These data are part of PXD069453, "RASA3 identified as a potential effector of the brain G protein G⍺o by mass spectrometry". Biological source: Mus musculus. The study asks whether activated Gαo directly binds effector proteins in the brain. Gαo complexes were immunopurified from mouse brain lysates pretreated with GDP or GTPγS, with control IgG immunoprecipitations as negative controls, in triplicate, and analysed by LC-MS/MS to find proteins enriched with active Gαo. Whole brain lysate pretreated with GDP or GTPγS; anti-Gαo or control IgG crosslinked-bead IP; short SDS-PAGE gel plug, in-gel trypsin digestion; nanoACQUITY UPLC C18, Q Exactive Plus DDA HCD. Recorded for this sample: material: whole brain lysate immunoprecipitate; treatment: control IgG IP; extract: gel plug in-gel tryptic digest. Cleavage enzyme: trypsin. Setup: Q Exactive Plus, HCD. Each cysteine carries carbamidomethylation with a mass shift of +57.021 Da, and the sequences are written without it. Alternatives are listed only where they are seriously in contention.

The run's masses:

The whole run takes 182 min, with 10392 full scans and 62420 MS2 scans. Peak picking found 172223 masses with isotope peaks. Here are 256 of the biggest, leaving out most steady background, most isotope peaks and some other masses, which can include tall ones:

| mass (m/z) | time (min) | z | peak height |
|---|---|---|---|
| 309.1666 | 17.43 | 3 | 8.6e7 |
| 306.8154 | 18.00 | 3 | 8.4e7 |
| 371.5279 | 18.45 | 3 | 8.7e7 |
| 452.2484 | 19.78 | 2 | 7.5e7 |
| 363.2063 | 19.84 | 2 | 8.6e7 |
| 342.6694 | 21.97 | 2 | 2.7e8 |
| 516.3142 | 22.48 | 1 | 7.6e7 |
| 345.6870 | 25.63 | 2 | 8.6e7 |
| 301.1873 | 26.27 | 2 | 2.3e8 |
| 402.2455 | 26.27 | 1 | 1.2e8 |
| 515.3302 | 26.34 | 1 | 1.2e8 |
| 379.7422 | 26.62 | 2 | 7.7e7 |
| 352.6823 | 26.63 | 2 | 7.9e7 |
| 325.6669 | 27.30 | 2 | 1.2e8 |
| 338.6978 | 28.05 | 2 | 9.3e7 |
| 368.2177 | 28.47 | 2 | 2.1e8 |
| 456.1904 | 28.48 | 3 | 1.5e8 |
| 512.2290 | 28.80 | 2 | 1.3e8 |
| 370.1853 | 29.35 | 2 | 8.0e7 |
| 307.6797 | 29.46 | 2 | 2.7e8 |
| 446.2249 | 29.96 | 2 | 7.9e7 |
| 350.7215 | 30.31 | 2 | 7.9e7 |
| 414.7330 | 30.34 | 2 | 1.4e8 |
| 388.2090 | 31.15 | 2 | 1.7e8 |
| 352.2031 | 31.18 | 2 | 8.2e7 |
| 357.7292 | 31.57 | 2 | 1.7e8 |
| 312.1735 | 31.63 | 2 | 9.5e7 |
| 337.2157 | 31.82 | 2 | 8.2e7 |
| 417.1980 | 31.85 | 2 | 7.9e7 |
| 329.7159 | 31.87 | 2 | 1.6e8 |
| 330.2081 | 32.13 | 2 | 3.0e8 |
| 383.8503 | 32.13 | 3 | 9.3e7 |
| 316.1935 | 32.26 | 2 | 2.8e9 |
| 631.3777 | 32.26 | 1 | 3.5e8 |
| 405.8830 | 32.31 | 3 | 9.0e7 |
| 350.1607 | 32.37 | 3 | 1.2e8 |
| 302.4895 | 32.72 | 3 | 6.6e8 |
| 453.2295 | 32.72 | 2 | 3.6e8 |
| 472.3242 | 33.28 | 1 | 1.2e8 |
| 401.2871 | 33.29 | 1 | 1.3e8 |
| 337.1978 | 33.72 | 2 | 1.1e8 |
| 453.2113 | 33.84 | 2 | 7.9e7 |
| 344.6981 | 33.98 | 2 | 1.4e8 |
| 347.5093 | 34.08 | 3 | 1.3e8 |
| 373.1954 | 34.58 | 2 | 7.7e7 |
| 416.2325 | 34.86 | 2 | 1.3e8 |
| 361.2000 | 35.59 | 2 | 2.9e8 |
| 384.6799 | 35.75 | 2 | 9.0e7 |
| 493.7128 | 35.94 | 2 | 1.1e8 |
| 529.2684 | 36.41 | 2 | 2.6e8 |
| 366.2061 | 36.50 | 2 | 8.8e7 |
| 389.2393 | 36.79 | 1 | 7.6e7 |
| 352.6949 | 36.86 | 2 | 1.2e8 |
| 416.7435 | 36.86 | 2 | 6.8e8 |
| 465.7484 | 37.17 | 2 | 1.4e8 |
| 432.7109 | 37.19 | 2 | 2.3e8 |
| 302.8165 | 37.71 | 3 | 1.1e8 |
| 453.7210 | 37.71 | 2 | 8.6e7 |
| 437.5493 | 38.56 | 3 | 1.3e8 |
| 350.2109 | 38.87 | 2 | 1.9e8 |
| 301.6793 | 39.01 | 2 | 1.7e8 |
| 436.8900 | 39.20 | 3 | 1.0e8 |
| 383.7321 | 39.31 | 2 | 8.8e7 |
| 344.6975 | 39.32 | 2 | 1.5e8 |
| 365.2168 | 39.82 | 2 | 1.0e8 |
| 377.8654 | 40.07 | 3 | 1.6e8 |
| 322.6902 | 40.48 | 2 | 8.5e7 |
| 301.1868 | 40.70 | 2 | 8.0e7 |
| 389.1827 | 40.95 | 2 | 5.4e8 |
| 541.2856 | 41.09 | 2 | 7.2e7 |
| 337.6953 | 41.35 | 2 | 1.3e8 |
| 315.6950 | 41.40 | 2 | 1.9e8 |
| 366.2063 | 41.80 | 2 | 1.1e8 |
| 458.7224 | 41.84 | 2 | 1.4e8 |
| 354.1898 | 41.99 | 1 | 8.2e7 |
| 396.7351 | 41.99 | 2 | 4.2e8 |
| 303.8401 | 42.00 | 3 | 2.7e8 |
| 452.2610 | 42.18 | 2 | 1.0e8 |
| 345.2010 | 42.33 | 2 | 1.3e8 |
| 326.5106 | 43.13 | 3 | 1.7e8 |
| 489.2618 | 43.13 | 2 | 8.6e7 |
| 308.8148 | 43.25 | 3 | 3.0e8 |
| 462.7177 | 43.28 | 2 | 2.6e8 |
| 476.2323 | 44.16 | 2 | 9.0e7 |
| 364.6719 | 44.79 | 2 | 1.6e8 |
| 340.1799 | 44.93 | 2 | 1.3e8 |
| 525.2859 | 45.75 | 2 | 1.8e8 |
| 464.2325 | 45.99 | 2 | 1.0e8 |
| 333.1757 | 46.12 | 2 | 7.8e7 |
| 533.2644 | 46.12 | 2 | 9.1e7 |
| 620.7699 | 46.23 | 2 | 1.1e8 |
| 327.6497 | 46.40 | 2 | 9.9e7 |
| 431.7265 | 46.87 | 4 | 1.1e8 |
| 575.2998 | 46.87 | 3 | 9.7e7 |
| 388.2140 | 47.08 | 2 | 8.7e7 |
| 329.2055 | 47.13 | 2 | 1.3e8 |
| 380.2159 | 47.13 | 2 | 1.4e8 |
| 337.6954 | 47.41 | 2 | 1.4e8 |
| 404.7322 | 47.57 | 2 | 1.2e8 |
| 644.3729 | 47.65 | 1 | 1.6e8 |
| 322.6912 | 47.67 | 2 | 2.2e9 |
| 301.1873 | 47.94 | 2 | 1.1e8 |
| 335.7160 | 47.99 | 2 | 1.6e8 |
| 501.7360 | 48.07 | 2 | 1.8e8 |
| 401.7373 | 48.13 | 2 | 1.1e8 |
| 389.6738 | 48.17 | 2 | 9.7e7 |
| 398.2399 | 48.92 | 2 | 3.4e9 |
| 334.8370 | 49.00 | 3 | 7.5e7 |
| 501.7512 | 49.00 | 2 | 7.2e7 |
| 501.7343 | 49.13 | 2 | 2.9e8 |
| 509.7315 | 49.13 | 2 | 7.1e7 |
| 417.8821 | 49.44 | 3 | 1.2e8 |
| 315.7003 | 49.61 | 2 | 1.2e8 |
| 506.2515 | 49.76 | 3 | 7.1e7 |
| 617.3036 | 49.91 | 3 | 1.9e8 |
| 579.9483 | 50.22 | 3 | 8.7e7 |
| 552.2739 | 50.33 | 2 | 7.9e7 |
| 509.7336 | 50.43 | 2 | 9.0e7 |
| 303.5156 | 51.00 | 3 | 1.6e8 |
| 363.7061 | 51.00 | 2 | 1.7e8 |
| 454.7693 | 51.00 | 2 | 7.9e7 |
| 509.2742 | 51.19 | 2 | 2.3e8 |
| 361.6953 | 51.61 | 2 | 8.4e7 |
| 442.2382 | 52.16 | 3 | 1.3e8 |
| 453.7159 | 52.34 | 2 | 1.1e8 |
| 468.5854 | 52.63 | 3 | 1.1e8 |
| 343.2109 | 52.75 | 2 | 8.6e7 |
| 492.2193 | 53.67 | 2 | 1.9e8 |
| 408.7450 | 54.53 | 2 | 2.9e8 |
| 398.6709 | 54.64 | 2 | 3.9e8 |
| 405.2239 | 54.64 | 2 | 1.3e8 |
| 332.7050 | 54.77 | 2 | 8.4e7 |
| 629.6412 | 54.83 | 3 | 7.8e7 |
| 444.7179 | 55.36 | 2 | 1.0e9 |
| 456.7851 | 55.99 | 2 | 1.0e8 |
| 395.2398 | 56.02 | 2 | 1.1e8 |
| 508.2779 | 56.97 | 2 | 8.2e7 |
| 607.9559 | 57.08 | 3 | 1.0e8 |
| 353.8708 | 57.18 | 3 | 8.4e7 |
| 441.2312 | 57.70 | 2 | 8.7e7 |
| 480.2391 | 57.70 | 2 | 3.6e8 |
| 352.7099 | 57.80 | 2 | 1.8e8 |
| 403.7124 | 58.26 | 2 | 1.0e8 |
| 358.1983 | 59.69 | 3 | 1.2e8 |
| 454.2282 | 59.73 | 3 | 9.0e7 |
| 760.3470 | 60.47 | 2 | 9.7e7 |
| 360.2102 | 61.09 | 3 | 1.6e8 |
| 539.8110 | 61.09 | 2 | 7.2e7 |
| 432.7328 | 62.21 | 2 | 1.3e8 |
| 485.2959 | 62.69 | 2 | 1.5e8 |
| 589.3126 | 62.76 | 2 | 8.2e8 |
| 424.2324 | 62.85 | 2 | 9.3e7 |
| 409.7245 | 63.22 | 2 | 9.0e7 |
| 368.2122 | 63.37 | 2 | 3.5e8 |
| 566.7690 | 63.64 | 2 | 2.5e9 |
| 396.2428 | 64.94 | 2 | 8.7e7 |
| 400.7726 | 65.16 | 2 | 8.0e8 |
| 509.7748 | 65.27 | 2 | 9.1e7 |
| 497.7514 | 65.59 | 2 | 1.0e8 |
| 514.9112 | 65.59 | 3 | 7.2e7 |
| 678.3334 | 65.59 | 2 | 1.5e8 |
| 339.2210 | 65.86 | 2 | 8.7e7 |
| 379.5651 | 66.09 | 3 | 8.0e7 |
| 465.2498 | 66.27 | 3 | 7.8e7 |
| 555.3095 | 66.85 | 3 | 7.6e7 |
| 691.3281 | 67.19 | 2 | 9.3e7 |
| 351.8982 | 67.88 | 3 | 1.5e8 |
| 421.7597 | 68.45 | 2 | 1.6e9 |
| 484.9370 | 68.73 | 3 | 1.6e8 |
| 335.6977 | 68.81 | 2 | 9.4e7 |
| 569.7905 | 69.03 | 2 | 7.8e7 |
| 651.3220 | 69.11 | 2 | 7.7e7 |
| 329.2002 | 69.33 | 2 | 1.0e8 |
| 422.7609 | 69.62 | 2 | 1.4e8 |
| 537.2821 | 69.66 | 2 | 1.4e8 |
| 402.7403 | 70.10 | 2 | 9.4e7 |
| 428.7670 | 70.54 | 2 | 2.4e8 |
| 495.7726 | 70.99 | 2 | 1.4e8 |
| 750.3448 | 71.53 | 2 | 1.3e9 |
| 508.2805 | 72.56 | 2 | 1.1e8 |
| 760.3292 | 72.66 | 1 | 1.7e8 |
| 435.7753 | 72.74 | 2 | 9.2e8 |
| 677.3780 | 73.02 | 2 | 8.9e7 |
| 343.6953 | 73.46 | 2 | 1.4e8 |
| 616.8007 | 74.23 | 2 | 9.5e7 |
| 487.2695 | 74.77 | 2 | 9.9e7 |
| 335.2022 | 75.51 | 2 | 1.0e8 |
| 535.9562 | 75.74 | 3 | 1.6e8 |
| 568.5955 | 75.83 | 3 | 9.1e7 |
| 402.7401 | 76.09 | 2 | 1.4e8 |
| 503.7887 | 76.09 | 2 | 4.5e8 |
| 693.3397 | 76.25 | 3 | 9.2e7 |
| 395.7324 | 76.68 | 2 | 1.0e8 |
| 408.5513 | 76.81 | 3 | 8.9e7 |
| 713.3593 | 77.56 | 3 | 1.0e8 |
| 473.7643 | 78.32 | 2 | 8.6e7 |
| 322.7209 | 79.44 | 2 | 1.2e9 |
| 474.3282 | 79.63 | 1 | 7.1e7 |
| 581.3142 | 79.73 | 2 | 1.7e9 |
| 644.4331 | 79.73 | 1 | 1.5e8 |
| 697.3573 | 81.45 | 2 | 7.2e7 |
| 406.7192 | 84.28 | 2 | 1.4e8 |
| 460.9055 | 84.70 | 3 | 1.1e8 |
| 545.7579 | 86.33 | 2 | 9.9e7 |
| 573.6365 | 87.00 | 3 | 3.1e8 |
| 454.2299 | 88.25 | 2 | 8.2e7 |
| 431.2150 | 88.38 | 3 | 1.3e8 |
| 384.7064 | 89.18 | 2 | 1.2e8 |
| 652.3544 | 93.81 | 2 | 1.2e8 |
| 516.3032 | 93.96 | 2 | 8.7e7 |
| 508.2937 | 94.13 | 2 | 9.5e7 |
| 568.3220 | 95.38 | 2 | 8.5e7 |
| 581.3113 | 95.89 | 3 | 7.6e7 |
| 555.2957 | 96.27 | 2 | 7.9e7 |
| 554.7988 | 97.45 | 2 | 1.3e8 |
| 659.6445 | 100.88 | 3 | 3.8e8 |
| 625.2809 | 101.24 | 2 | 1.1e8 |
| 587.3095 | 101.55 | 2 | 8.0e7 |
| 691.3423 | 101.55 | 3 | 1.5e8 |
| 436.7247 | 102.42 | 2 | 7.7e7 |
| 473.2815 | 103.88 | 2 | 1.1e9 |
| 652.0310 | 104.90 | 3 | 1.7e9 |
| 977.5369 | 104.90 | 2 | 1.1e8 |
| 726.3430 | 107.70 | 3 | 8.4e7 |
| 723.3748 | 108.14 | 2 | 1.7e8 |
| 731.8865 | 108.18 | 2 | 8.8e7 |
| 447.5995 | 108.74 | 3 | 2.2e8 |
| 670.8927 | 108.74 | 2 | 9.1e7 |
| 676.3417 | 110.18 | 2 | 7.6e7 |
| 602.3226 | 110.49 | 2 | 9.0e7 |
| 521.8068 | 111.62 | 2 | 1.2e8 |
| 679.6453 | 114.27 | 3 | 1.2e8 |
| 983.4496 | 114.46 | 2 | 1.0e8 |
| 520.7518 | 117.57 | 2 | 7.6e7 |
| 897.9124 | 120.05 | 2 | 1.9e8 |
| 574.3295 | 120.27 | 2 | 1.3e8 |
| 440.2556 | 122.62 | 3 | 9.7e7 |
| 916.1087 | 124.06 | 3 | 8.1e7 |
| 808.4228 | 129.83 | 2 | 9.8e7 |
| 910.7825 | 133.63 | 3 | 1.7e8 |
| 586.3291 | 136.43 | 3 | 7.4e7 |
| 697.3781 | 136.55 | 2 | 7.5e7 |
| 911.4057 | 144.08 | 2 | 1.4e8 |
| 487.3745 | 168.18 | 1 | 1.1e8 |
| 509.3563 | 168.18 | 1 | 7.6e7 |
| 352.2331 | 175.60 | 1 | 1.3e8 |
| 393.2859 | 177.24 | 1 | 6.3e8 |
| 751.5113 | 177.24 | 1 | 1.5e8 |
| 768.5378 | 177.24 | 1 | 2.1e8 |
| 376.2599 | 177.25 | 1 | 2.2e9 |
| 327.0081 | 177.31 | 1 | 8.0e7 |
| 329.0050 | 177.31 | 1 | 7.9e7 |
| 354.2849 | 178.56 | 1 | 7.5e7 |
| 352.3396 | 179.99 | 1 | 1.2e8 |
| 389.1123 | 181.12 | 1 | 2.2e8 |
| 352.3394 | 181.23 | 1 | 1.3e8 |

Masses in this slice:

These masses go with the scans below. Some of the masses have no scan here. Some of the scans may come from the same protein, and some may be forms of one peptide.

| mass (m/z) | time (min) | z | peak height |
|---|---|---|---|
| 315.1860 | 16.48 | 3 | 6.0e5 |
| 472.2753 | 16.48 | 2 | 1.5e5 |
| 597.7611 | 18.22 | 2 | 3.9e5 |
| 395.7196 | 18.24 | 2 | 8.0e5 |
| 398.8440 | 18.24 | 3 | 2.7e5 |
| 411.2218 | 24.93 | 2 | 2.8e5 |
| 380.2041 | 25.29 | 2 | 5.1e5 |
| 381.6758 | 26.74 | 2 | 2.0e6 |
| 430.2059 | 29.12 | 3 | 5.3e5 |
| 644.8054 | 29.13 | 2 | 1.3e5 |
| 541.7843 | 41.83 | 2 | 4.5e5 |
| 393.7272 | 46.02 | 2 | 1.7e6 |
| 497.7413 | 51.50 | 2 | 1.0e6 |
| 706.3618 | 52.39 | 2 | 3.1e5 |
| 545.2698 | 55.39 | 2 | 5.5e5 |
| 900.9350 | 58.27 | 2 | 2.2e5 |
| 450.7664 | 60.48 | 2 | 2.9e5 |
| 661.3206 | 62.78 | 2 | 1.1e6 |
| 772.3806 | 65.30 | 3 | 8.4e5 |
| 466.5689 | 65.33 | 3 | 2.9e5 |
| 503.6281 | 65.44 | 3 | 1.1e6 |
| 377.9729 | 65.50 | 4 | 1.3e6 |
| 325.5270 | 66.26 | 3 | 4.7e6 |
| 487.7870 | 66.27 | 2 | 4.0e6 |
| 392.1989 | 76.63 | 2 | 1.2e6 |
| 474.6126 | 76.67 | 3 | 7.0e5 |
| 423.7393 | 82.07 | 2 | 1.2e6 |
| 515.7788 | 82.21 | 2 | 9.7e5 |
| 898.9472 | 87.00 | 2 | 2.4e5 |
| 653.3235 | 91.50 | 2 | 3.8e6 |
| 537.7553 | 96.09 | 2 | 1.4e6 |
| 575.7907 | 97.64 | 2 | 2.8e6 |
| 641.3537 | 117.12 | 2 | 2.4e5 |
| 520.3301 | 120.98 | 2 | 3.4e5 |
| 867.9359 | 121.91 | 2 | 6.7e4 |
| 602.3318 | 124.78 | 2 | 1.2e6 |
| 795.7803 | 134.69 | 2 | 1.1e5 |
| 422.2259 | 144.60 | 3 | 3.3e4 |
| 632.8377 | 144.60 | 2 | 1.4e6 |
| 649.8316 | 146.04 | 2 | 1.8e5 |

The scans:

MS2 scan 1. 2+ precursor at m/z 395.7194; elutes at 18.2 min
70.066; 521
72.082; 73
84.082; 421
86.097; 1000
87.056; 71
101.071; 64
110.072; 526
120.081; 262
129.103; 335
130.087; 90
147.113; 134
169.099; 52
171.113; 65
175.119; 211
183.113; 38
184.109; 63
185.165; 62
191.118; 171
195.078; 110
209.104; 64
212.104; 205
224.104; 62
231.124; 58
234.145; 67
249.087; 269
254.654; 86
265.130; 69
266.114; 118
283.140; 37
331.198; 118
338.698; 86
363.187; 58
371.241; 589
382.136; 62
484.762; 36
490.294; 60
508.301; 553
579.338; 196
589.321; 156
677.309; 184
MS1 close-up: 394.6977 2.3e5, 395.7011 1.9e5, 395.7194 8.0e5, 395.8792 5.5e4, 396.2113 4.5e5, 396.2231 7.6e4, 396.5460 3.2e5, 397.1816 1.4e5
Proposed sequence: NPAHPVR, 99%
Protein: Plectin (Plec, Q9QXS1)
Annotated peaks: 175.119 y1, 371.241 y3, 508.301 y4, 254.654 y4²⁺, 579.338 y5, 338.698 y6²⁺, 212.104 b2, 283.140 b3, 195.078 b2-NH3, 265.130 b3-H2O, 266.114 b3-NH3, 87.056 a1, 184.109 a2, 169.099 internal PA, 209.104 internal AH, 70.066 P immonium, 72.082 V immonium, 110.072 H immonium

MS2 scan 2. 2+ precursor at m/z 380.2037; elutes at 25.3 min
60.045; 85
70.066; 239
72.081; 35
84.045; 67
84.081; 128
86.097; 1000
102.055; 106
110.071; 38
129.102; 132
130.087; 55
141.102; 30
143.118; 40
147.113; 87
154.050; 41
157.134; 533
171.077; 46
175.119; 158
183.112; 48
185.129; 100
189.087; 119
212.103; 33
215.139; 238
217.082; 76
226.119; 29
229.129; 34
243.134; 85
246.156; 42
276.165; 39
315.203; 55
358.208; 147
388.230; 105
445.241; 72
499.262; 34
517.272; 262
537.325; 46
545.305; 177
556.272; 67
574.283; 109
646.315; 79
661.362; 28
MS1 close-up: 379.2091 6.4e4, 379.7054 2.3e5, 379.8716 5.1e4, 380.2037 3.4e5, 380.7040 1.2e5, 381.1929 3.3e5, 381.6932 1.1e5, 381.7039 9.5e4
Proposed sequence: LEEAAAR, 99%
Protein: Spectrin beta chain (Sptbn4, E9PX29)
Annotated peaks: 175.119 y1, 246.156 y2, 388.230 y4, 517.272 y5, 646.315 y6, 243.134 b2, 229.129 y2-NH3, 499.262 y5-H2O, 215.139 a2, 84.045 E-H2O immonium, 86.097 L/I immonium, 102.055 E immonium

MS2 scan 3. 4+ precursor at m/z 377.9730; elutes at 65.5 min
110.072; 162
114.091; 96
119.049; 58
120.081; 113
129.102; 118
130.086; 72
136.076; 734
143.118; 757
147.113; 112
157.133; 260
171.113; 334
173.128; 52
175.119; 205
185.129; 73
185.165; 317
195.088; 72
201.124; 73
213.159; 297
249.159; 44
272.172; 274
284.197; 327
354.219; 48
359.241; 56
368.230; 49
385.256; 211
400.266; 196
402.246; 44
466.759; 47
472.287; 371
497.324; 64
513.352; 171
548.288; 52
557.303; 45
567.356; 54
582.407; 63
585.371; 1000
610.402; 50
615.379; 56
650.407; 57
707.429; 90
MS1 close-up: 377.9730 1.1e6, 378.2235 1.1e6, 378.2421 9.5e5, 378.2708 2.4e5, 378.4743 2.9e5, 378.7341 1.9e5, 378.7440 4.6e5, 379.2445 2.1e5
Proposed sequence: LVALYNQGHIKPR, 99%
Protein: Synaptic vesicle membrane protein VAT-1 homolog (Vat1, Q62465)
Annotated peaks: 175.119 y1, 272.172 y2, 400.266 y3, 513.352 y4, 650.407 y5, 707.429 y6, 354.219 y6²⁺, 213.159 b2, 284.197 b3, 466.759 y8-NH3²⁺, 548.288 y9-NH3²⁺, 185.165 a2, 143.118 internal VA-CO, 157.133 internal AL-CO, 171.113 internal VA, 185.129 internal AL, 195.088 internal GH, 110.072 H immonium, 136.076 Y immonium

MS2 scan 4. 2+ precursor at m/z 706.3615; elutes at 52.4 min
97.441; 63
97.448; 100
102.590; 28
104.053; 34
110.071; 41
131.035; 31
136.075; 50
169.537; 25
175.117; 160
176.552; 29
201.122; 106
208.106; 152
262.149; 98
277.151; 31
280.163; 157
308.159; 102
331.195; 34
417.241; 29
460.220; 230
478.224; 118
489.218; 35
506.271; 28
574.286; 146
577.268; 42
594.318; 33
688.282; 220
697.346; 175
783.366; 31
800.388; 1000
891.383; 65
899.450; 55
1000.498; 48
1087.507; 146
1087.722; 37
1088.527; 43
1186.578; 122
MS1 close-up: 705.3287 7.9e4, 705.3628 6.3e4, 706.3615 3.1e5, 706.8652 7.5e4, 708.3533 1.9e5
Proposed sequence: QPVSTVPEGPASSR, 90%
Protein: Apical junction component 1 homolog (Ajm1, A2AJA9)
Annotated peaks: 175.117 y1, 262.149 y2, 574.286 y6, 800.388 y8, 899.450 y9, 1000.498 y10, 208.106 b2-H2O, 308.159 b3-NH3, 594.318 b6-H2O, 697.346 precursor-H2O²⁺, 201.122 internal TV

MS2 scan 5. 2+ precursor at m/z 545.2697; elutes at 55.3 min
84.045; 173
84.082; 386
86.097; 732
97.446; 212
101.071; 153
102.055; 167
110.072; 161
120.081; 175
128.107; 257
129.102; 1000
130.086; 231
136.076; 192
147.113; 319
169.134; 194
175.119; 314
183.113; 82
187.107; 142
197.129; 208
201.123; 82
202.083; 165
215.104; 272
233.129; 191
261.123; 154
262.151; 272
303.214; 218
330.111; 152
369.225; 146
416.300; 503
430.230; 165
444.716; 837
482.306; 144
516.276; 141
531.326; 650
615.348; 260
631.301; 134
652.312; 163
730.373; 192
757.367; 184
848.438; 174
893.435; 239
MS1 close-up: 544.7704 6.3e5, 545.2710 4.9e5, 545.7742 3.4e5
Proposed sequence: SNSWVNTGPK, 90%
Protein: Dedicator of cytokinesis protein 7 (Dock7, Q8R1A4)
Annotated peaks: 147.113 y1, 516.276 y5, 615.348 y6, 202.083 b2, 129.102 y1-H2O, 130.086 y1-NH3, 261.123 a3, 84.082 K-NH3 immonium

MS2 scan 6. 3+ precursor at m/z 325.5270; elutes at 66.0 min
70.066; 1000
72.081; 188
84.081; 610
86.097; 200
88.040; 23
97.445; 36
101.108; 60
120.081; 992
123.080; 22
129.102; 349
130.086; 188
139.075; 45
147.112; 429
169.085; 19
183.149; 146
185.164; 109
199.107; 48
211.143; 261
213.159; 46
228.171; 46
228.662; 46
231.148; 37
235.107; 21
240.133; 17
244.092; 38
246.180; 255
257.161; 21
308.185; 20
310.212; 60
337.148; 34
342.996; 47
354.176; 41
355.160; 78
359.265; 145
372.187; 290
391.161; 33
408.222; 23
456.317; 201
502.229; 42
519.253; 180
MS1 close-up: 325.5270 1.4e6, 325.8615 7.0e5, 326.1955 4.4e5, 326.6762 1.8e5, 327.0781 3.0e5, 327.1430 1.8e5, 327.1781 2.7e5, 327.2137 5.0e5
Proposed sequence: KQDFPLVK, 99%
Protein: V-type proton ATPase subunit E 1 (Atp6v1e1, P50518)
Annotated peaks: 147.112 y1, 246.180 y2, 359.265 y3, 456.317 y4, 228.662 y4²⁺, 257.161 b2, 372.187 b3, 519.253 b4, 129.102 y1-H2O, 130.086 y1-NH3, 228.171 y2-H2O, 240.133 b2-NH3, 120.081 b2-H2O²⁺, 354.176 b3-H2O, 355.160 b3-NH3, 502.229 b4-NH3, 101.108 a1, 183.149 internal PL-CO, 185.164 internal LV-CO, 211.143 internal PL, 213.159 internal LV, 244.092 internal QD, 310.212 internal PLV, 391.161 internal QDF, 70.066 P immonium, 72.081 V immonium, 84.081 K-NH3 immonium, 86.097 L/I immonium, 88.040 D immonium

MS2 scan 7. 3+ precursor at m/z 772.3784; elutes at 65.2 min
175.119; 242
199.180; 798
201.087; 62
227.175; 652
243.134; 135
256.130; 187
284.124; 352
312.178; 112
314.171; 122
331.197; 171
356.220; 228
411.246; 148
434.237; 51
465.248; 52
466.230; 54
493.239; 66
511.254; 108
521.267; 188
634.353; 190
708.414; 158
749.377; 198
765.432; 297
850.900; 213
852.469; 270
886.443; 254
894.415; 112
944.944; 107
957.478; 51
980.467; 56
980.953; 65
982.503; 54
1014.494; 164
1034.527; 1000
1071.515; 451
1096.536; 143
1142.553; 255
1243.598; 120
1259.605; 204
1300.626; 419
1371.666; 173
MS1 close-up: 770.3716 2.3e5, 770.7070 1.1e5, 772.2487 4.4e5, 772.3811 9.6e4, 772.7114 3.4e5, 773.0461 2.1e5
Proposed sequence: LLEATSGSGGAAGTAGGAHDLSSTAR, 99%
Protein: Spectrin beta chain (Sptbn4, E9PX29)
Annotated peaks: 175.119 y1, 434.237 y4, 521.267 y5, 634.353 y6, 749.377 y7, 886.443 y8, 957.478 y9, 1014.494 y10, 1071.515 y11, 1142.553 y12, 1243.598 y13, 1300.626 y14, 1371.666 y15, 850.900 y20²⁺, 894.415 y21²⁺, 944.944 y22²⁺, 980.467 y23²⁺, 227.175 b2, 356.220 b3, 199.180 a2, 201.087 internal EA, 243.134 internal LE, 314.171 internal LEA

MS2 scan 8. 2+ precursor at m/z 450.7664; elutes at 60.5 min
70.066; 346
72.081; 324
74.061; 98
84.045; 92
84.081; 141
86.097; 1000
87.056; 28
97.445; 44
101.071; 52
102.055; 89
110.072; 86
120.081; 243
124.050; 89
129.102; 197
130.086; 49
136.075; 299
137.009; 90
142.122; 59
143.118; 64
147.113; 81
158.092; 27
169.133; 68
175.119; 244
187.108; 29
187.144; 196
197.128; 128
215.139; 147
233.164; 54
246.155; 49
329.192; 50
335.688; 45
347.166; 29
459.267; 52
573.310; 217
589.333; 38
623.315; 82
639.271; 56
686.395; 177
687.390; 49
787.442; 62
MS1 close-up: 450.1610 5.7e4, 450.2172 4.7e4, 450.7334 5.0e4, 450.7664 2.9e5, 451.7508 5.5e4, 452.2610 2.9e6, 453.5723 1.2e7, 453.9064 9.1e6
Proposed sequence: LTINNVAR, 99%
Protein: Leucine-rich repeat-containing protein 49 (Lrrc49, Q91YK0)
Annotated peaks: 175.119 y1, 246.155 y2, 459.267 y4, 573.310 y5, 686.395 y6, 787.442 y7, 215.139 b2, 158.092 y1-NH3, 197.128 b2-H2O, 187.144 a2, 72.081 V immonium, 74.061 T immonium, 86.097 L/I immonium, 87.056 N immonium

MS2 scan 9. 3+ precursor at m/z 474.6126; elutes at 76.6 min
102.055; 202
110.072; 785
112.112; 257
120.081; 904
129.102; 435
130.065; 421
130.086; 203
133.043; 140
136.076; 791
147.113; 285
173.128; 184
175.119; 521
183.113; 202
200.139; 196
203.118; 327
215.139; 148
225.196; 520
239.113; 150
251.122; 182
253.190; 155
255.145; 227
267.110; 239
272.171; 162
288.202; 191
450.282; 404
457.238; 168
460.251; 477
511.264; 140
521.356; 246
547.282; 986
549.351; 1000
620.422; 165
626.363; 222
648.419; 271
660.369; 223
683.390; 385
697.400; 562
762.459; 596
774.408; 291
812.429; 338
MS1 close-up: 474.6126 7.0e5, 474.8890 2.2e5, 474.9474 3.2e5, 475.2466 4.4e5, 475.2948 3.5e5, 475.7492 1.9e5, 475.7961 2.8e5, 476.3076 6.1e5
Proposed sequence: RPPVVVNLSTSPR, 99%
Protein: Apical junction component 1 homolog (Ajm1, A2AJA9)
Annotated peaks: 175.119 y1, 272.171 y2, 460.251 y4, 547.282 y5, 660.369 y6, 774.408 y7, 450.282 b4, 549.351 b5, 648.419 b6, 762.459 b7, 255.145 y2-NH3, 521.356 a5, 620.422 a6

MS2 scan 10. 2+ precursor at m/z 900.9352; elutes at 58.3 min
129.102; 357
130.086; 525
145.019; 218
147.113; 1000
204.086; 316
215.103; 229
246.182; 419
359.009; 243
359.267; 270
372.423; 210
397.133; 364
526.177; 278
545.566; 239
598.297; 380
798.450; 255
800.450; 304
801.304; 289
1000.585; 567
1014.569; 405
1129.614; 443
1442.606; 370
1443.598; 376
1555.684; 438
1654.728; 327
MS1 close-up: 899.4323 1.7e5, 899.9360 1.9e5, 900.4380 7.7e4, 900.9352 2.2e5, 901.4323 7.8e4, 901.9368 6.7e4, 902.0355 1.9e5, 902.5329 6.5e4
Proposed sequence: [Gln->pyro-Glu]-QESSEQETPTRGELVK, 90%
Protein: Spectrin beta chain (Sptbn4, E9PX29)
Annotated peaks: 147.113 y1, 246.182 y2, 359.267 y3, 1000.585 y9, 1129.614 y10, 801.304 b7, 1442.606 b13, 1555.684 b14, 1654.728 b15, 129.102 y1-H2O, 130.086 y1-NH3, 397.133 b4-H2O, 526.177 b5-H2O, 1443.598 b13 13C

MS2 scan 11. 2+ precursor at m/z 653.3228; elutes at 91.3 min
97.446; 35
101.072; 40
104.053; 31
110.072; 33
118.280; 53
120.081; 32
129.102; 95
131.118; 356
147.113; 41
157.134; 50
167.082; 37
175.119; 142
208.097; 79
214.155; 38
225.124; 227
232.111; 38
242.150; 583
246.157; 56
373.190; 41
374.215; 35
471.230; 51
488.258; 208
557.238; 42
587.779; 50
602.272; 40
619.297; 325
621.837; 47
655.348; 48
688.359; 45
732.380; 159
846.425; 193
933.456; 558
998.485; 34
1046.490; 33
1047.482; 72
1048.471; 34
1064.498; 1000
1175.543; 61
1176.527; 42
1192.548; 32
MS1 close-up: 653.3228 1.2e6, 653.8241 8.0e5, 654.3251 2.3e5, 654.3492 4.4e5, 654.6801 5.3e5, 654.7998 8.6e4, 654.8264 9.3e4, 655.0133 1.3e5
Proposed sequence: IQMSNLMNQAR, 99%
Protein: V-type proton ATPase subunit E 1 (Atp6v1e1, P50518)
Annotated peaks: 175.119 y1, 246.157 y2, 374.215 y3, 488.258 y4, 619.297 y5, 732.380 y6, 846.425 y7, 933.456 y8, 1064.498 y9, 1192.548 y10, 242.150 b2, 373.190 b3, 471.230 y4-NH3, 602.272 y5-NH3, 1046.490 y9-H2O, 587.779 y10-H2O²⁺, 225.124 b2-NH3, 557.238 b5-NH3, 214.155 a2, 101.072 Q immonium, 104.053 M immonium

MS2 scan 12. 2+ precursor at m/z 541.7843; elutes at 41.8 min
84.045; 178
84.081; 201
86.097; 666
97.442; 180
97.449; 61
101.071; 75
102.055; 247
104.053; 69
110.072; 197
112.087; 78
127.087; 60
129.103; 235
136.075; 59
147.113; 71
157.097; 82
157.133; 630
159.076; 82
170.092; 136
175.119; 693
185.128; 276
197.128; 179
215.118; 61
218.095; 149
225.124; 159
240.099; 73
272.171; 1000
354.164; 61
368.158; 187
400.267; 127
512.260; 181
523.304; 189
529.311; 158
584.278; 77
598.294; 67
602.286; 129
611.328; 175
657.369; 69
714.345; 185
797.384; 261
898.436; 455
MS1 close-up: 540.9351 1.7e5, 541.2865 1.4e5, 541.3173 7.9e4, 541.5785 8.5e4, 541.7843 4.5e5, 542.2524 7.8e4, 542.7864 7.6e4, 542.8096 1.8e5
Proposed sequence: ALTGEVEAHR, 99%
Protein: Spectrin beta chain (Sptbn4, E9PX29)
Annotated peaks: 175.119 y1, 512.260 y4, 611.328 y5, 797.384 y7, 898.436 y8, 185.128 b2, 157.133 a2, 159.076 internal TG, 84.045 E-H2O immonium, 86.097 L/I immonium, 102.055 E immonium, 110.072 H immonium, 112.087 R-NH3 immonium

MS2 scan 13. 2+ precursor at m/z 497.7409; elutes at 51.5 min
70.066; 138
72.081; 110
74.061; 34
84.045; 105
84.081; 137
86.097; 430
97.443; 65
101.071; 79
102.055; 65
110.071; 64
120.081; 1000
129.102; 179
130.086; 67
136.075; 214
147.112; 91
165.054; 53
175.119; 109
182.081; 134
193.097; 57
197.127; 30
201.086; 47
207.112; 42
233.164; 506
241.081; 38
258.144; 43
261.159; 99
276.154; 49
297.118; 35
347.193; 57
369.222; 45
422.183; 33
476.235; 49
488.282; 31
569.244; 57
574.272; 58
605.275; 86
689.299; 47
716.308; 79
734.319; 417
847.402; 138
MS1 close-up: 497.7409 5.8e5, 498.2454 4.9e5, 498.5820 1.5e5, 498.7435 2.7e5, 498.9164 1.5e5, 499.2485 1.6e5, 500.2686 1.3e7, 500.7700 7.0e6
Proposed sequence: FLEEEAEK, 99%
Protein: Plectin (Plec, Q9QXS1)
Annotated peaks: 147.112 y1, 276.154 y2, 347.193 y3, 476.235 y4, 605.275 y5, 734.319 y6, 847.402 y7, 261.159 b2, 129.102 y1-H2O, 130.086 y1-NH3, 258.144 y2-H2O, 716.308 y6-H2O, 233.164 a2, 201.086 internal EA, 84.045 E-H2O immonium, 84.081 K-NH3 immonium, 86.097 L/I immonium, 102.055 E immonium, 120.081 F immonium

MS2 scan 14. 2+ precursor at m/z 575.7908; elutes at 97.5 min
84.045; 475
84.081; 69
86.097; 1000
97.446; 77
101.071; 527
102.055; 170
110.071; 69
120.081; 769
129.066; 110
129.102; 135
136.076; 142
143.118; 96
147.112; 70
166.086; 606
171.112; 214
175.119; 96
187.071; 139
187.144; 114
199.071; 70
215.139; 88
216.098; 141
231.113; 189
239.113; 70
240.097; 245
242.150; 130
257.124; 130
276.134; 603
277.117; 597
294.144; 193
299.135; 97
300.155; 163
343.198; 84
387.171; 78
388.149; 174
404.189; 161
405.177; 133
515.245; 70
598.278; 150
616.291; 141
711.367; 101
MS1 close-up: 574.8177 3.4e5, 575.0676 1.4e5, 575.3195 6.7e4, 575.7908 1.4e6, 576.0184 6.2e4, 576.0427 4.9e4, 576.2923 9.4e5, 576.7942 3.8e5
Proposed sequence: no peptide assigned

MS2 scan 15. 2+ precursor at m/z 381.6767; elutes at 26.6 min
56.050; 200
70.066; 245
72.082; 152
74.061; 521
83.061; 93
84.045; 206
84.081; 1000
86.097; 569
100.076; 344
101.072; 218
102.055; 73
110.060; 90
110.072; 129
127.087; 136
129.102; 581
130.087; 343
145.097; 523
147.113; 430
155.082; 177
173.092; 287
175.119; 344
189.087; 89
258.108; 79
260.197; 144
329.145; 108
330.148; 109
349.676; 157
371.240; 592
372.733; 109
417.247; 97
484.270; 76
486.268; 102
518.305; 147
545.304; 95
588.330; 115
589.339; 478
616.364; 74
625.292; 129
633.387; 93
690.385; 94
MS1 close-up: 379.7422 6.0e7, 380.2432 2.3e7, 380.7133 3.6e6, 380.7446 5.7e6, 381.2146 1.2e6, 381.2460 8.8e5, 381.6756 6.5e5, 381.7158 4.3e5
Proposed sequence: no peptide assigned

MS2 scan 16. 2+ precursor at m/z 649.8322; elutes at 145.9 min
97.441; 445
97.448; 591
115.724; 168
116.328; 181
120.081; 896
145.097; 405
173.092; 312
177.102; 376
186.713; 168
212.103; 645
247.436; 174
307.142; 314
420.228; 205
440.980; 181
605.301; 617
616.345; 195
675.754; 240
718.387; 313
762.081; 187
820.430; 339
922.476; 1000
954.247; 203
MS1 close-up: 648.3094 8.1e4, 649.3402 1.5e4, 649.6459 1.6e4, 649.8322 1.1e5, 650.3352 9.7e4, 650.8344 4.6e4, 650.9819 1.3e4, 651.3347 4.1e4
Proposed sequence: ATGFGFLNALCK, 99%
Protein: Synaptic vesicle glycoprotein 2C (Sv2c, Q69ZS6)
Annotated peaks: 307.142 y2, 420.228 y3, 605.301 y5, 718.387 y6, 922.476 y8, 173.092 b2, 212.103 b3-H2O, 145.097 a2, 120.081 F immonium

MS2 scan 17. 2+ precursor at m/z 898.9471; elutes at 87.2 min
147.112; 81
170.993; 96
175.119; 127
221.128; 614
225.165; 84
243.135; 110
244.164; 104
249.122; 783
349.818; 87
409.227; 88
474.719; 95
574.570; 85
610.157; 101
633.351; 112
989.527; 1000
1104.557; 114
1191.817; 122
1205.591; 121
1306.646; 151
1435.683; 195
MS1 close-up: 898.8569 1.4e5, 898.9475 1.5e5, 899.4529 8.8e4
Proposed sequence: TFIETTDPSTASSLQAK, 99%
Protein: Dystonin (Dst, Q91ZU6)
Annotated peaks: 147.112 y1, 633.351 y6, 989.527 y10, 1104.557 y11, 1205.591 y12, 1306.646 y13, 1435.683 y14, 249.122 b2, 221.128 a2, 243.135 internal IE

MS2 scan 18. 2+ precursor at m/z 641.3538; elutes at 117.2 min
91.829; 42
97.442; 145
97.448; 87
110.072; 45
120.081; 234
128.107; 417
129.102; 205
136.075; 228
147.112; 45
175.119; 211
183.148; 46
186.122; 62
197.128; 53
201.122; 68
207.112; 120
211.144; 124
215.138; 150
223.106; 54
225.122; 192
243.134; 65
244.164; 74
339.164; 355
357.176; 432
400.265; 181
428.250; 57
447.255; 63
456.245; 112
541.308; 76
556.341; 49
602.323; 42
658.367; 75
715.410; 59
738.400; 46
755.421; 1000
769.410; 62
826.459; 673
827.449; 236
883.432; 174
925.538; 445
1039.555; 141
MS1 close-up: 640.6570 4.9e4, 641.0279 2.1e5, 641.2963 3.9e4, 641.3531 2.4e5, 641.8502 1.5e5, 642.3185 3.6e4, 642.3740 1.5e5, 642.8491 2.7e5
Proposed sequence: [Acetyl]-LSNVAPPCILR, 90%
Protein: Microtubule-associated protein RP/EB family member 3 (Mapre3, Q6PER3)
Annotated peaks: 175.119 y1, 658.367 y5, 755.421 y6, 826.459 y7, 243.134 b2, 357.176 b3, 456.245 b4, 738.400 y6-NH3, 225.122 b2-H2O, 339.164 b3-H2O, 128.107 a1, 215.138 a2, 428.250 a4

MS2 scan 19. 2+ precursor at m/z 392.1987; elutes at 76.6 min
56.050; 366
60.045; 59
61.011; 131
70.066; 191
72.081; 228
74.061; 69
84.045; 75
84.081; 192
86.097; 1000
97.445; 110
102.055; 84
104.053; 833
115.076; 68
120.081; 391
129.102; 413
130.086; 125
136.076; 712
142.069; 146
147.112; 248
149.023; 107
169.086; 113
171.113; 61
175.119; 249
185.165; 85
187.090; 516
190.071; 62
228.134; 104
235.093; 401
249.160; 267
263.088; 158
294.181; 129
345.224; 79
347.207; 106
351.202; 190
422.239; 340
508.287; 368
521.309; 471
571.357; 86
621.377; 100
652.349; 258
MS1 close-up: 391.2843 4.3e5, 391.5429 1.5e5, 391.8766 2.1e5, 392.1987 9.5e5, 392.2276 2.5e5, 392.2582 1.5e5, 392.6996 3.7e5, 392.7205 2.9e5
Proposed sequence: MMVAGFK, 99%
Protein: Heterogeneous nuclear ribonucleoprotein U (Hnrnpu, Q8VEK3)
Annotated peaks: 147.112 y1, 294.181 y2, 351.202 y3, 422.239 y4, 521.309 y5, 652.349 y6, 263.088 b2, 129.102 y1-H2O, 130.086 y1-NH3, 235.093 a2, 228.134 internal VAG, 72.081 V immonium, 84.081 K-NH3 immonium, 104.053 M immonium, 120.081 F immonium

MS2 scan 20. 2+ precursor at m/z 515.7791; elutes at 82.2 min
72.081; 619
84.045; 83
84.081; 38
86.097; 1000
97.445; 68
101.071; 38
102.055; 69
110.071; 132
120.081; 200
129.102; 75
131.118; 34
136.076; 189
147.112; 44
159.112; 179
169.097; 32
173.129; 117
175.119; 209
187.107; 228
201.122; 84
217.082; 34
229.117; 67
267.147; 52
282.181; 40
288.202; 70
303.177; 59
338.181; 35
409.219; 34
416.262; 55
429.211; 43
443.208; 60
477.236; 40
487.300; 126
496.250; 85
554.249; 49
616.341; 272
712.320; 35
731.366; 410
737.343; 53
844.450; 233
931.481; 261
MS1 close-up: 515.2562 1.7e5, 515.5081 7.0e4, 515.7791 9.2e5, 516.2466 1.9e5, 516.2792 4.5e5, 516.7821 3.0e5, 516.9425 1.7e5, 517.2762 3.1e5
Proposed sequence: VSLDEALQR, 99%
Protein: Plectin (Plec, Q9QXS1)
Annotated peaks: 175.119 y1, 303.177 y2, 416.262 y3, 487.300 y4, 616.341 y5, 731.366 y6, 844.450 y7, 931.481 y8, 187.107 b2, 169.097 b2-H2O, 282.181 b3-H2O, 159.112 a2, 173.129 internal SL-CO, 201.122 internal SL, 229.117 internal LD, 72.081 V immonium, 84.045 E-H2O immonium, 86.097 L/I immonium, 101.071 Q immonium, 102.055 E immonium

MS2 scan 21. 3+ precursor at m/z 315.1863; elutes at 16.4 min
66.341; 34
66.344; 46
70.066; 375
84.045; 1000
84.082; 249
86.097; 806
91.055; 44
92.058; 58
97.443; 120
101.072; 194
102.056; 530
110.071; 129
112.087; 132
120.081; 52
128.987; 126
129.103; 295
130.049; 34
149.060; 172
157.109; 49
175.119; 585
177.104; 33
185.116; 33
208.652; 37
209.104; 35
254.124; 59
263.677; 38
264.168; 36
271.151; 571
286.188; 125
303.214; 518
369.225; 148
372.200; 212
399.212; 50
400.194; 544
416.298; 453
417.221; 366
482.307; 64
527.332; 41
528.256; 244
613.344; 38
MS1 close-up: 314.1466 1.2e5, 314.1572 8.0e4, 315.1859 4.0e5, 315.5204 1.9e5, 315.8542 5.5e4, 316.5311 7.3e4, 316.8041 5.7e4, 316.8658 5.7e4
Proposed sequence: RNEQLKR, 85%
Protein: Protein phosphatase 1 regulatory subunit 12A (Ppp1r12a, Q9DBR7)
Annotated peaks: 175.119 y1, 303.214 y2, 416.298 y3, 208.652 y3²⁺, 271.151 b2, 400.194 b3, 528.256 b4, 157.109 y1-H2O, 286.188 y2-NH3, 527.332 y4-NH3, 264.168 y4-NH3²⁺, 254.124 b2-NH3, 372.200 a3, 84.045 E-H2O immonium, 84.082 K-NH3 immonium, 86.097 L/I immonium, 101.072 Q immonium, 102.056 E immonium, 112.087 R-NH3 immonium

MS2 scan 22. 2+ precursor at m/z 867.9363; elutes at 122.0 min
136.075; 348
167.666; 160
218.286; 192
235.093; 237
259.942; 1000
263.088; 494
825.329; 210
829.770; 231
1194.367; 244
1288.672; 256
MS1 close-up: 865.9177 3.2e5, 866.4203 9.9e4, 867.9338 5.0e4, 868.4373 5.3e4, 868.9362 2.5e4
Proposed sequence: MMLATEETSPDLIGVK, 60%
Protein: Dystonin (Dst, Q91ZU6), if the peptide is right
Annotated peaks: 1288.672 y12, 263.088 b2, 235.093 a2

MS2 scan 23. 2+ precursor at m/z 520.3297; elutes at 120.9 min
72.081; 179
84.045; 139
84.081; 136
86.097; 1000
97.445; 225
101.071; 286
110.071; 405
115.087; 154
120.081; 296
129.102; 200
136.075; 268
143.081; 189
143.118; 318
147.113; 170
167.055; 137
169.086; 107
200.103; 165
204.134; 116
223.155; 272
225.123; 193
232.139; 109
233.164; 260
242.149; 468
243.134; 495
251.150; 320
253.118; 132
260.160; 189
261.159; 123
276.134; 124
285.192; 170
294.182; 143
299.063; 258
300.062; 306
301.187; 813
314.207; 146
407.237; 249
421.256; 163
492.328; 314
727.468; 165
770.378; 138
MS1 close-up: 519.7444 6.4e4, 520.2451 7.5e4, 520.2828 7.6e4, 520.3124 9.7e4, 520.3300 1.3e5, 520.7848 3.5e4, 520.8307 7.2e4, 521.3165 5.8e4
Proposed sequence: AAGISLLIPGK, 99%
Protein: a variant or close relative of Rap1 GTPase-activating protein 1 (Rap1gap, A2ALS5)
Annotated peaks: 147.113 y1, 204.134 y2, 301.187 y3, 727.468 y7, 143.081 b2, 200.103 b3, 129.102 y1-H2O, 115.087 a2, 242.149 internal AGI, 314.207 internal ISL, 84.081 K-NH3 immonium, 86.097 L/I immonium

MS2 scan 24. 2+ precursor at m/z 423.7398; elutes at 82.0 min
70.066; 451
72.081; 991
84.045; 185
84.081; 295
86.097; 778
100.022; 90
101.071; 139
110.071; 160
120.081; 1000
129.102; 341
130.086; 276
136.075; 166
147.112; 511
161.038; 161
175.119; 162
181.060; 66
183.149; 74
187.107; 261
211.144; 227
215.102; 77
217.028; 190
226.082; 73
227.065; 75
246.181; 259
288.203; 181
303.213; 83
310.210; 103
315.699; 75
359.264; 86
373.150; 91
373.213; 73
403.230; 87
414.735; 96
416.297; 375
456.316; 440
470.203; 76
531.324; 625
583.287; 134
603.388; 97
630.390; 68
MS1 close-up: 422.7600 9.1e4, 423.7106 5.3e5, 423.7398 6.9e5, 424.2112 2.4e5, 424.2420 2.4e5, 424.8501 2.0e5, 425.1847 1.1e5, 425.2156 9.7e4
Against scan 6, this peptide measures about 128.09 Da lighter. Recurring here: that scan's y1, y2, y3 and y4.
Proposed sequence: QDFPLVK, 98%
Protein: V-type proton ATPase subunit E 1 (Atp6v1e1, P50518)
Annotated peaks: 147.112 y1, 246.181 y2, 359.264 y3, 456.316 y4, 603.388 y5, 129.102 y1-H2O, 130.086 y1-NH3, 226.082 b2-H2O, 227.065 b2-NH3, 373.150 b3-H2O, 470.203 b4-H2O, 583.287 b5-H2O, 101.071 a1, 414.735 precursor-H2O²⁺, 183.149 internal PL-CO, 211.144 internal PL, 310.210 internal PLV, 70.066 P immonium, 72.081 V immonium, 84.045 Q-NH3 immonium, 84.081 K-NH3 immonium, 86.097 L/I immonium, 120.081 F immonium

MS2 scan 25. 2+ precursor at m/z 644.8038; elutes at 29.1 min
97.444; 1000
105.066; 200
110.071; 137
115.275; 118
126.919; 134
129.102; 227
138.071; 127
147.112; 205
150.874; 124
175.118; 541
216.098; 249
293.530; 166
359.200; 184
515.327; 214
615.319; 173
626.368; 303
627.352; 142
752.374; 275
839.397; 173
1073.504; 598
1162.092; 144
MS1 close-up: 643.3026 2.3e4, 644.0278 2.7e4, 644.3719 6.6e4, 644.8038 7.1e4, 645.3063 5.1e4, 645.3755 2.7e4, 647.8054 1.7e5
Proposed sequence: SQSFSHQQPSR, 99%
Protein: Trafficking protein particle complex subunit 14 (Trappc14, Q3UTZ3)
Annotated peaks: 175.118 y1, 359.200 y3, 615.319 y5, 752.374 y6, 839.397 y7, 1073.504 y9, 216.098 b2, 110.071 H immonium

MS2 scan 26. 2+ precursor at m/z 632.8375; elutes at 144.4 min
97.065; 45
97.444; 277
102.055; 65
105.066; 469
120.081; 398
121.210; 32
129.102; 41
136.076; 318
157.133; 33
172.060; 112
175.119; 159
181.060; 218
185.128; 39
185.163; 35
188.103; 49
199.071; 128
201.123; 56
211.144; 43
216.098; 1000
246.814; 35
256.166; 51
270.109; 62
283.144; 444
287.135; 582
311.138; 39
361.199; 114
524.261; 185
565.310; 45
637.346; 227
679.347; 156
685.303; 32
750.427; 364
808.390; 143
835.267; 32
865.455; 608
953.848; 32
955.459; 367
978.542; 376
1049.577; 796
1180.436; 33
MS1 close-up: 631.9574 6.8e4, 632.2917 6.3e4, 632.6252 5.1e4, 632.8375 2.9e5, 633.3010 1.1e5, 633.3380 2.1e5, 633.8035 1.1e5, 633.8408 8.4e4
Proposed sequence: SQAIDLLYWR, 99%
Protein: a variant or close relative of Reticulon-1 (Rtn1, Q8K0T0)
Annotated peaks: 175.119 y1, 361.199 y2, 524.261 y3, 637.346 y4, 750.427 y5, 865.455 y6, 978.542 y7, 1049.577 y8, 216.098 b2, 287.135 b3, 199.071 b2-NH3, 270.109 b3-NH3, 188.103 a2, 157.133 internal AI-CO, 185.128 internal AI, 136.076 Y immonium

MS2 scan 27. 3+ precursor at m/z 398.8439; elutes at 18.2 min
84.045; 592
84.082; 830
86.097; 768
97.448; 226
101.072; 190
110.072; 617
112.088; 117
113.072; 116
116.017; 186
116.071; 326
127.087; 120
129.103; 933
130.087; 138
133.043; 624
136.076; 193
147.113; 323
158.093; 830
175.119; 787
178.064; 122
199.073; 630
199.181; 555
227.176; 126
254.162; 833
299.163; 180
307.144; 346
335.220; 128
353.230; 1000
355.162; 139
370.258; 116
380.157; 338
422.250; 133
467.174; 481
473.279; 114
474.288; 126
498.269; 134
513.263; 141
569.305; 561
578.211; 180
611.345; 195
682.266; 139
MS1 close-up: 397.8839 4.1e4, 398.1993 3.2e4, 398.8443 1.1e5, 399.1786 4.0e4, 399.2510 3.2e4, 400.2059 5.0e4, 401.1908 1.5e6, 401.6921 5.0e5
Proposed sequence: RPVCSQCCK, 99%
Protein: Protein spire homolog 1 (Spire1, Q52KF3)
Annotated peaks: 147.113 y1, 307.144 y2, 467.174 y3, 682.266 y5, 254.162 b2, 353.230 b3, 513.263 b4, 129.103 y1-H2O, 130.087 y1-NH3, 578.211 y4-NH3, 335.220 b3-H2O, 84.045 Q-NH3 immonium, 84.082 K-NH3 immonium, 101.072 Q immonium, 112.088 R-NH3 immonium, 133.043 C(cam) immonium

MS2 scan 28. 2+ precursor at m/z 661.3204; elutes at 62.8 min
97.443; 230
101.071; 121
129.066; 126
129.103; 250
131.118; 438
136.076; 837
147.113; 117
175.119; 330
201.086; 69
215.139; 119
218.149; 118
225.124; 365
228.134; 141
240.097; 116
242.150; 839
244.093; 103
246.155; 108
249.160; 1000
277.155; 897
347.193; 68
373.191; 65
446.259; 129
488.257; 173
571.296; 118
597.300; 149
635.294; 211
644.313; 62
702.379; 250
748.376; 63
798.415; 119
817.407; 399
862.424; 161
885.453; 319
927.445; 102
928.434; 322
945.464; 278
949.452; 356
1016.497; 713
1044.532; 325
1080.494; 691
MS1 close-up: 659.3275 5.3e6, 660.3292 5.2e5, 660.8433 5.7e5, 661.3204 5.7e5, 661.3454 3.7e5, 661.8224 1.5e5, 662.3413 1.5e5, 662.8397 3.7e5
Against scan 11, the neutral mass is about 16.00 Da heavier. The peaks in common include that scan's b2, b3, y1, y2 and y4. Moved by the same mass: scan 11's y5 to 635.294, y6 to 748.376, y7 to 862.424, y8 to 949.452, y9 to 1080.494.
Proposed sequence: IQMSNLM[Oxidation]NQAR, 99%
Protein: V-type proton ATPase subunit E 1 (Atp6v1e1, P50518)
Annotated peaks: 175.119 y1, 246.155 y2, 488.257 y4, 635.294 y5, 748.376 y6, 862.424 y7, 949.452 y8, 1080.494 y9, 242.150 b2, 373.191 b3, 571.296 y5-CH4SO, 885.453 y8-CH4SO, 1016.497 y9-CH4SO, 225.124 b2-NH3, 101.071 Q immonium

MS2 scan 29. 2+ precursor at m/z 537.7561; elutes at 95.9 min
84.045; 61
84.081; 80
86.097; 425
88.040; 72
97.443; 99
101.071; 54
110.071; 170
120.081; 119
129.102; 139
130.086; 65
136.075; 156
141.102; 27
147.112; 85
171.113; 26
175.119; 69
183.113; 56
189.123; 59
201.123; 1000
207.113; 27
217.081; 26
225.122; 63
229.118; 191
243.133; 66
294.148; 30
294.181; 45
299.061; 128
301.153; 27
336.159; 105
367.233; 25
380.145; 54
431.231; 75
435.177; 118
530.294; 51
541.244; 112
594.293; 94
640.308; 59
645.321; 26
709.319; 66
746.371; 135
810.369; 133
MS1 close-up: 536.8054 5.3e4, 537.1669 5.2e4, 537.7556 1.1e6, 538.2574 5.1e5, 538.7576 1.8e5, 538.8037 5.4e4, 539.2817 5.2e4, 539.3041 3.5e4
Proposed sequence: unknown

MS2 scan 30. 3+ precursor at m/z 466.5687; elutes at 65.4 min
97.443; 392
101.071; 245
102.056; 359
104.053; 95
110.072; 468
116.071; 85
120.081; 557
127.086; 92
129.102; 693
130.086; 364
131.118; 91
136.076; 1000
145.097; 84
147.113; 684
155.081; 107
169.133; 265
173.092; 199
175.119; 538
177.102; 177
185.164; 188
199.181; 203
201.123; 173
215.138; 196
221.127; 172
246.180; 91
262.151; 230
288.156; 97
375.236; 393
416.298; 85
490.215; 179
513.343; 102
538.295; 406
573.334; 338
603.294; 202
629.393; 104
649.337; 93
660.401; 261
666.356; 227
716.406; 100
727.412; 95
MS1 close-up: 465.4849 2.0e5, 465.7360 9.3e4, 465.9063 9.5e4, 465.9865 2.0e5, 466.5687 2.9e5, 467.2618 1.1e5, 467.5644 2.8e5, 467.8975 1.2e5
Proposed sequence: ASHHGLEQYLSR, 99%
Protein: Guided entry of tail-anchored proteins factor CAMLG (Camlg, P49070)
Annotated peaks: 175.119 y1, 262.151 y2, 375.236 y3, 538.295 y4, 666.356 y5, 490.215 b5, 603.294 b6, 649.337 y5-NH3, 101.071 Q immonium, 102.056 E immonium, 110.072 H immonium, 136.076 Y immonium

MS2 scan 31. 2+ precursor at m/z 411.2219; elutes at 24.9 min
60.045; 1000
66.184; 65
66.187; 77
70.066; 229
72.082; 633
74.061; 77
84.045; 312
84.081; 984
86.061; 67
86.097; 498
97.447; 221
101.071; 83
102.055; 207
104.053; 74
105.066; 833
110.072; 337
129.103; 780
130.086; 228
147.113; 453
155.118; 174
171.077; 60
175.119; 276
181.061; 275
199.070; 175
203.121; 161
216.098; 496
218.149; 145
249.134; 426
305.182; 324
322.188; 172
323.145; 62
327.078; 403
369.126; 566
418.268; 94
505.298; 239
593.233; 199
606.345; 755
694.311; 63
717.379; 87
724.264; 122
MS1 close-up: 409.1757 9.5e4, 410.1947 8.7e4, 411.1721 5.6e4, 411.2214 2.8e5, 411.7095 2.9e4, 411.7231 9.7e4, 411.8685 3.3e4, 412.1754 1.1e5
Proposed sequence: SQTSLSAK, 99%
Protein: Bridge-like lipid transfer protein family member 3B (Bltp3b, A2RSJ4)
Annotated peaks: 147.113 y1, 218.149 y2, 305.182 y3, 418.268 y4, 505.298 y5, 606.345 y6, 216.098 b2, 129.103 y1-H2O, 130.086 y1-NH3, 717.379 y7-NH3, 199.070 b2-NH3, 60.045 a1, 74.061 T immonium, 84.045 Q-NH3 immonium, 84.081 K-NH3 immonium, 86.097 L/I immonium, 101.071 Q immonium

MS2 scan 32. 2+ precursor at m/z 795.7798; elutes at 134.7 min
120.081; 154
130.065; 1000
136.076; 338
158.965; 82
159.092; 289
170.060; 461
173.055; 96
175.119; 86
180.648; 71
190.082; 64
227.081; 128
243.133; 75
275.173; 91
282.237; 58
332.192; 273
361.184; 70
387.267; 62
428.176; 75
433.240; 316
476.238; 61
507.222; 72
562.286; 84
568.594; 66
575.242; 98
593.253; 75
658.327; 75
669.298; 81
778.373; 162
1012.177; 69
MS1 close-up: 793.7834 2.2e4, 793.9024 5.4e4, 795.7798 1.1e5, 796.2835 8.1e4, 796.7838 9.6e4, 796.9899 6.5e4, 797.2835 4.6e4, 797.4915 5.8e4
Proposed sequence: no confident match

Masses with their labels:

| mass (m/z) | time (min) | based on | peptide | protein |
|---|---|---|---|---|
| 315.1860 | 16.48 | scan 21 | RNEQLKR | Ppp1r12a |
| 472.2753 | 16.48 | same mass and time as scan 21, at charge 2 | RNEQLKR | Ppp1r12a |
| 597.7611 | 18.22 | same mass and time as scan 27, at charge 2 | RPVCSQCCK | Spire1 |
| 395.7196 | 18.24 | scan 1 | NPAHPVR | Plec |
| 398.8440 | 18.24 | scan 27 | RPVCSQCCK | Spire1 |
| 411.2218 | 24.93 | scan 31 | SQTSLSAK | Bltp3b |
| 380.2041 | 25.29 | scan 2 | LEEAAAR | Sptbn4 |
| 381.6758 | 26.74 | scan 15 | unknown | - |
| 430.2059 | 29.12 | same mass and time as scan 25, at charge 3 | SQSFSHQQPSR | Trappc14 |
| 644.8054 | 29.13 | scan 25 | SQSFSHQQPSR | Trappc14 |
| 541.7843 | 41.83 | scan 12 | ALTGEVEAHR | Sptbn4 |
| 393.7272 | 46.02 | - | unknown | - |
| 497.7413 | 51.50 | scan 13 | FLEEEAEK | Plec |
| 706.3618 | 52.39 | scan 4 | QPVSTVPEGPASSR | Ajm1 |
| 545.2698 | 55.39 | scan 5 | SNSWVNTGPK | Dock7 |
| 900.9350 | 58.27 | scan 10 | [Gln->pyro-Glu]-QESSEQETPTRGELVK | Sptbn4 |
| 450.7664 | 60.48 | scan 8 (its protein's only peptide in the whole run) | LTINNVAR | Lrrc49 (rests on one peptide) |
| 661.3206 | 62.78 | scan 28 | IQMSNLM[Oxidation]NQAR | Atp6v1e1 |
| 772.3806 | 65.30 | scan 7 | LLEATSGSGGAAGTAGGAHDLSSTAR | Sptbn4 |
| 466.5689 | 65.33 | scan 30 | ASHHGLEQYLSR | Camlg |
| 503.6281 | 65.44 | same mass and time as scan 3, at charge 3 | LVALYNQGHIKPR | Vat1 |
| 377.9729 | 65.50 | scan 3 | LVALYNQGHIKPR | Vat1 |
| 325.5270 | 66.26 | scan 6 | KQDFPLVK | Atp6v1e1 |
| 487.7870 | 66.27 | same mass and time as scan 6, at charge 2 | KQDFPLVK | Atp6v1e1 |
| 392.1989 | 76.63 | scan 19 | MMVAGFK | Hnrnpu |
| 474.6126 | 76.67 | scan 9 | RPPVVVNLSTSPR | Ajm1 |
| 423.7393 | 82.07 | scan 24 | QDFPLVK | Atp6v1e1 |
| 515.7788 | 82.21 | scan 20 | VSLDEALQR | Plec |
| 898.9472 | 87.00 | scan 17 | TFIETTDPSTASSLQAK | Dst |
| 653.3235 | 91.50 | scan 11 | IQMSNLMNQAR | Atp6v1e1 |
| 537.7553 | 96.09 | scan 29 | unknown | - |
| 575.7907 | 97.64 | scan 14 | unknown | - |
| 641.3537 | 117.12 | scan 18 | [Acetyl]-LSNVAPPCILR | Mapre3 |
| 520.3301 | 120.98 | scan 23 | AAGISLLIPGK | a variant or close relative of Rap1gap |
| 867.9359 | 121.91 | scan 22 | MMLATEETSPDLIGVK (uncertain) | Dst, if the peptide is right |
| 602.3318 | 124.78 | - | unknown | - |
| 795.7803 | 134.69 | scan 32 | unknown | - |
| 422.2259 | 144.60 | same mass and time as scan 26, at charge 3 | SQAIDLLYWR | a variant or close relative of Rtn1 |
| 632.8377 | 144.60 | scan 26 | SQAIDLLYWR | a variant or close relative of Rtn1 |
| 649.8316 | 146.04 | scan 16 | ATGFGFLNALCK | Sv2c |

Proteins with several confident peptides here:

- Scans 1, 13 and 20: 3 peptides of Plectin (Plec, Q9QXS1). These scans cover residues 943-949, 2410-2417 and 4550-4558 of its 4691 residues.
- Scans 2, 7, 10 and 12: 4 peptides of Spectrin beta chain (Sptbn4, E9PX29). These scans cover residues 667-692, 754-760, 813-822 and 2299-2314 of its 2561 residues.
- Scans 4 and 9: 2 peptides of Apical junction component 1 homolog (Ajm1, A2AJA9). These scans cover residues 489-501 and 560-573 of its 974 residues.
- Scans 6, 11, 24 and 28: 3 peptides of V-type proton ATPase subunit E 1 (Atp6v1e1, P50518). These scans cover residues 70-80 and 138-145 of its 226 residues.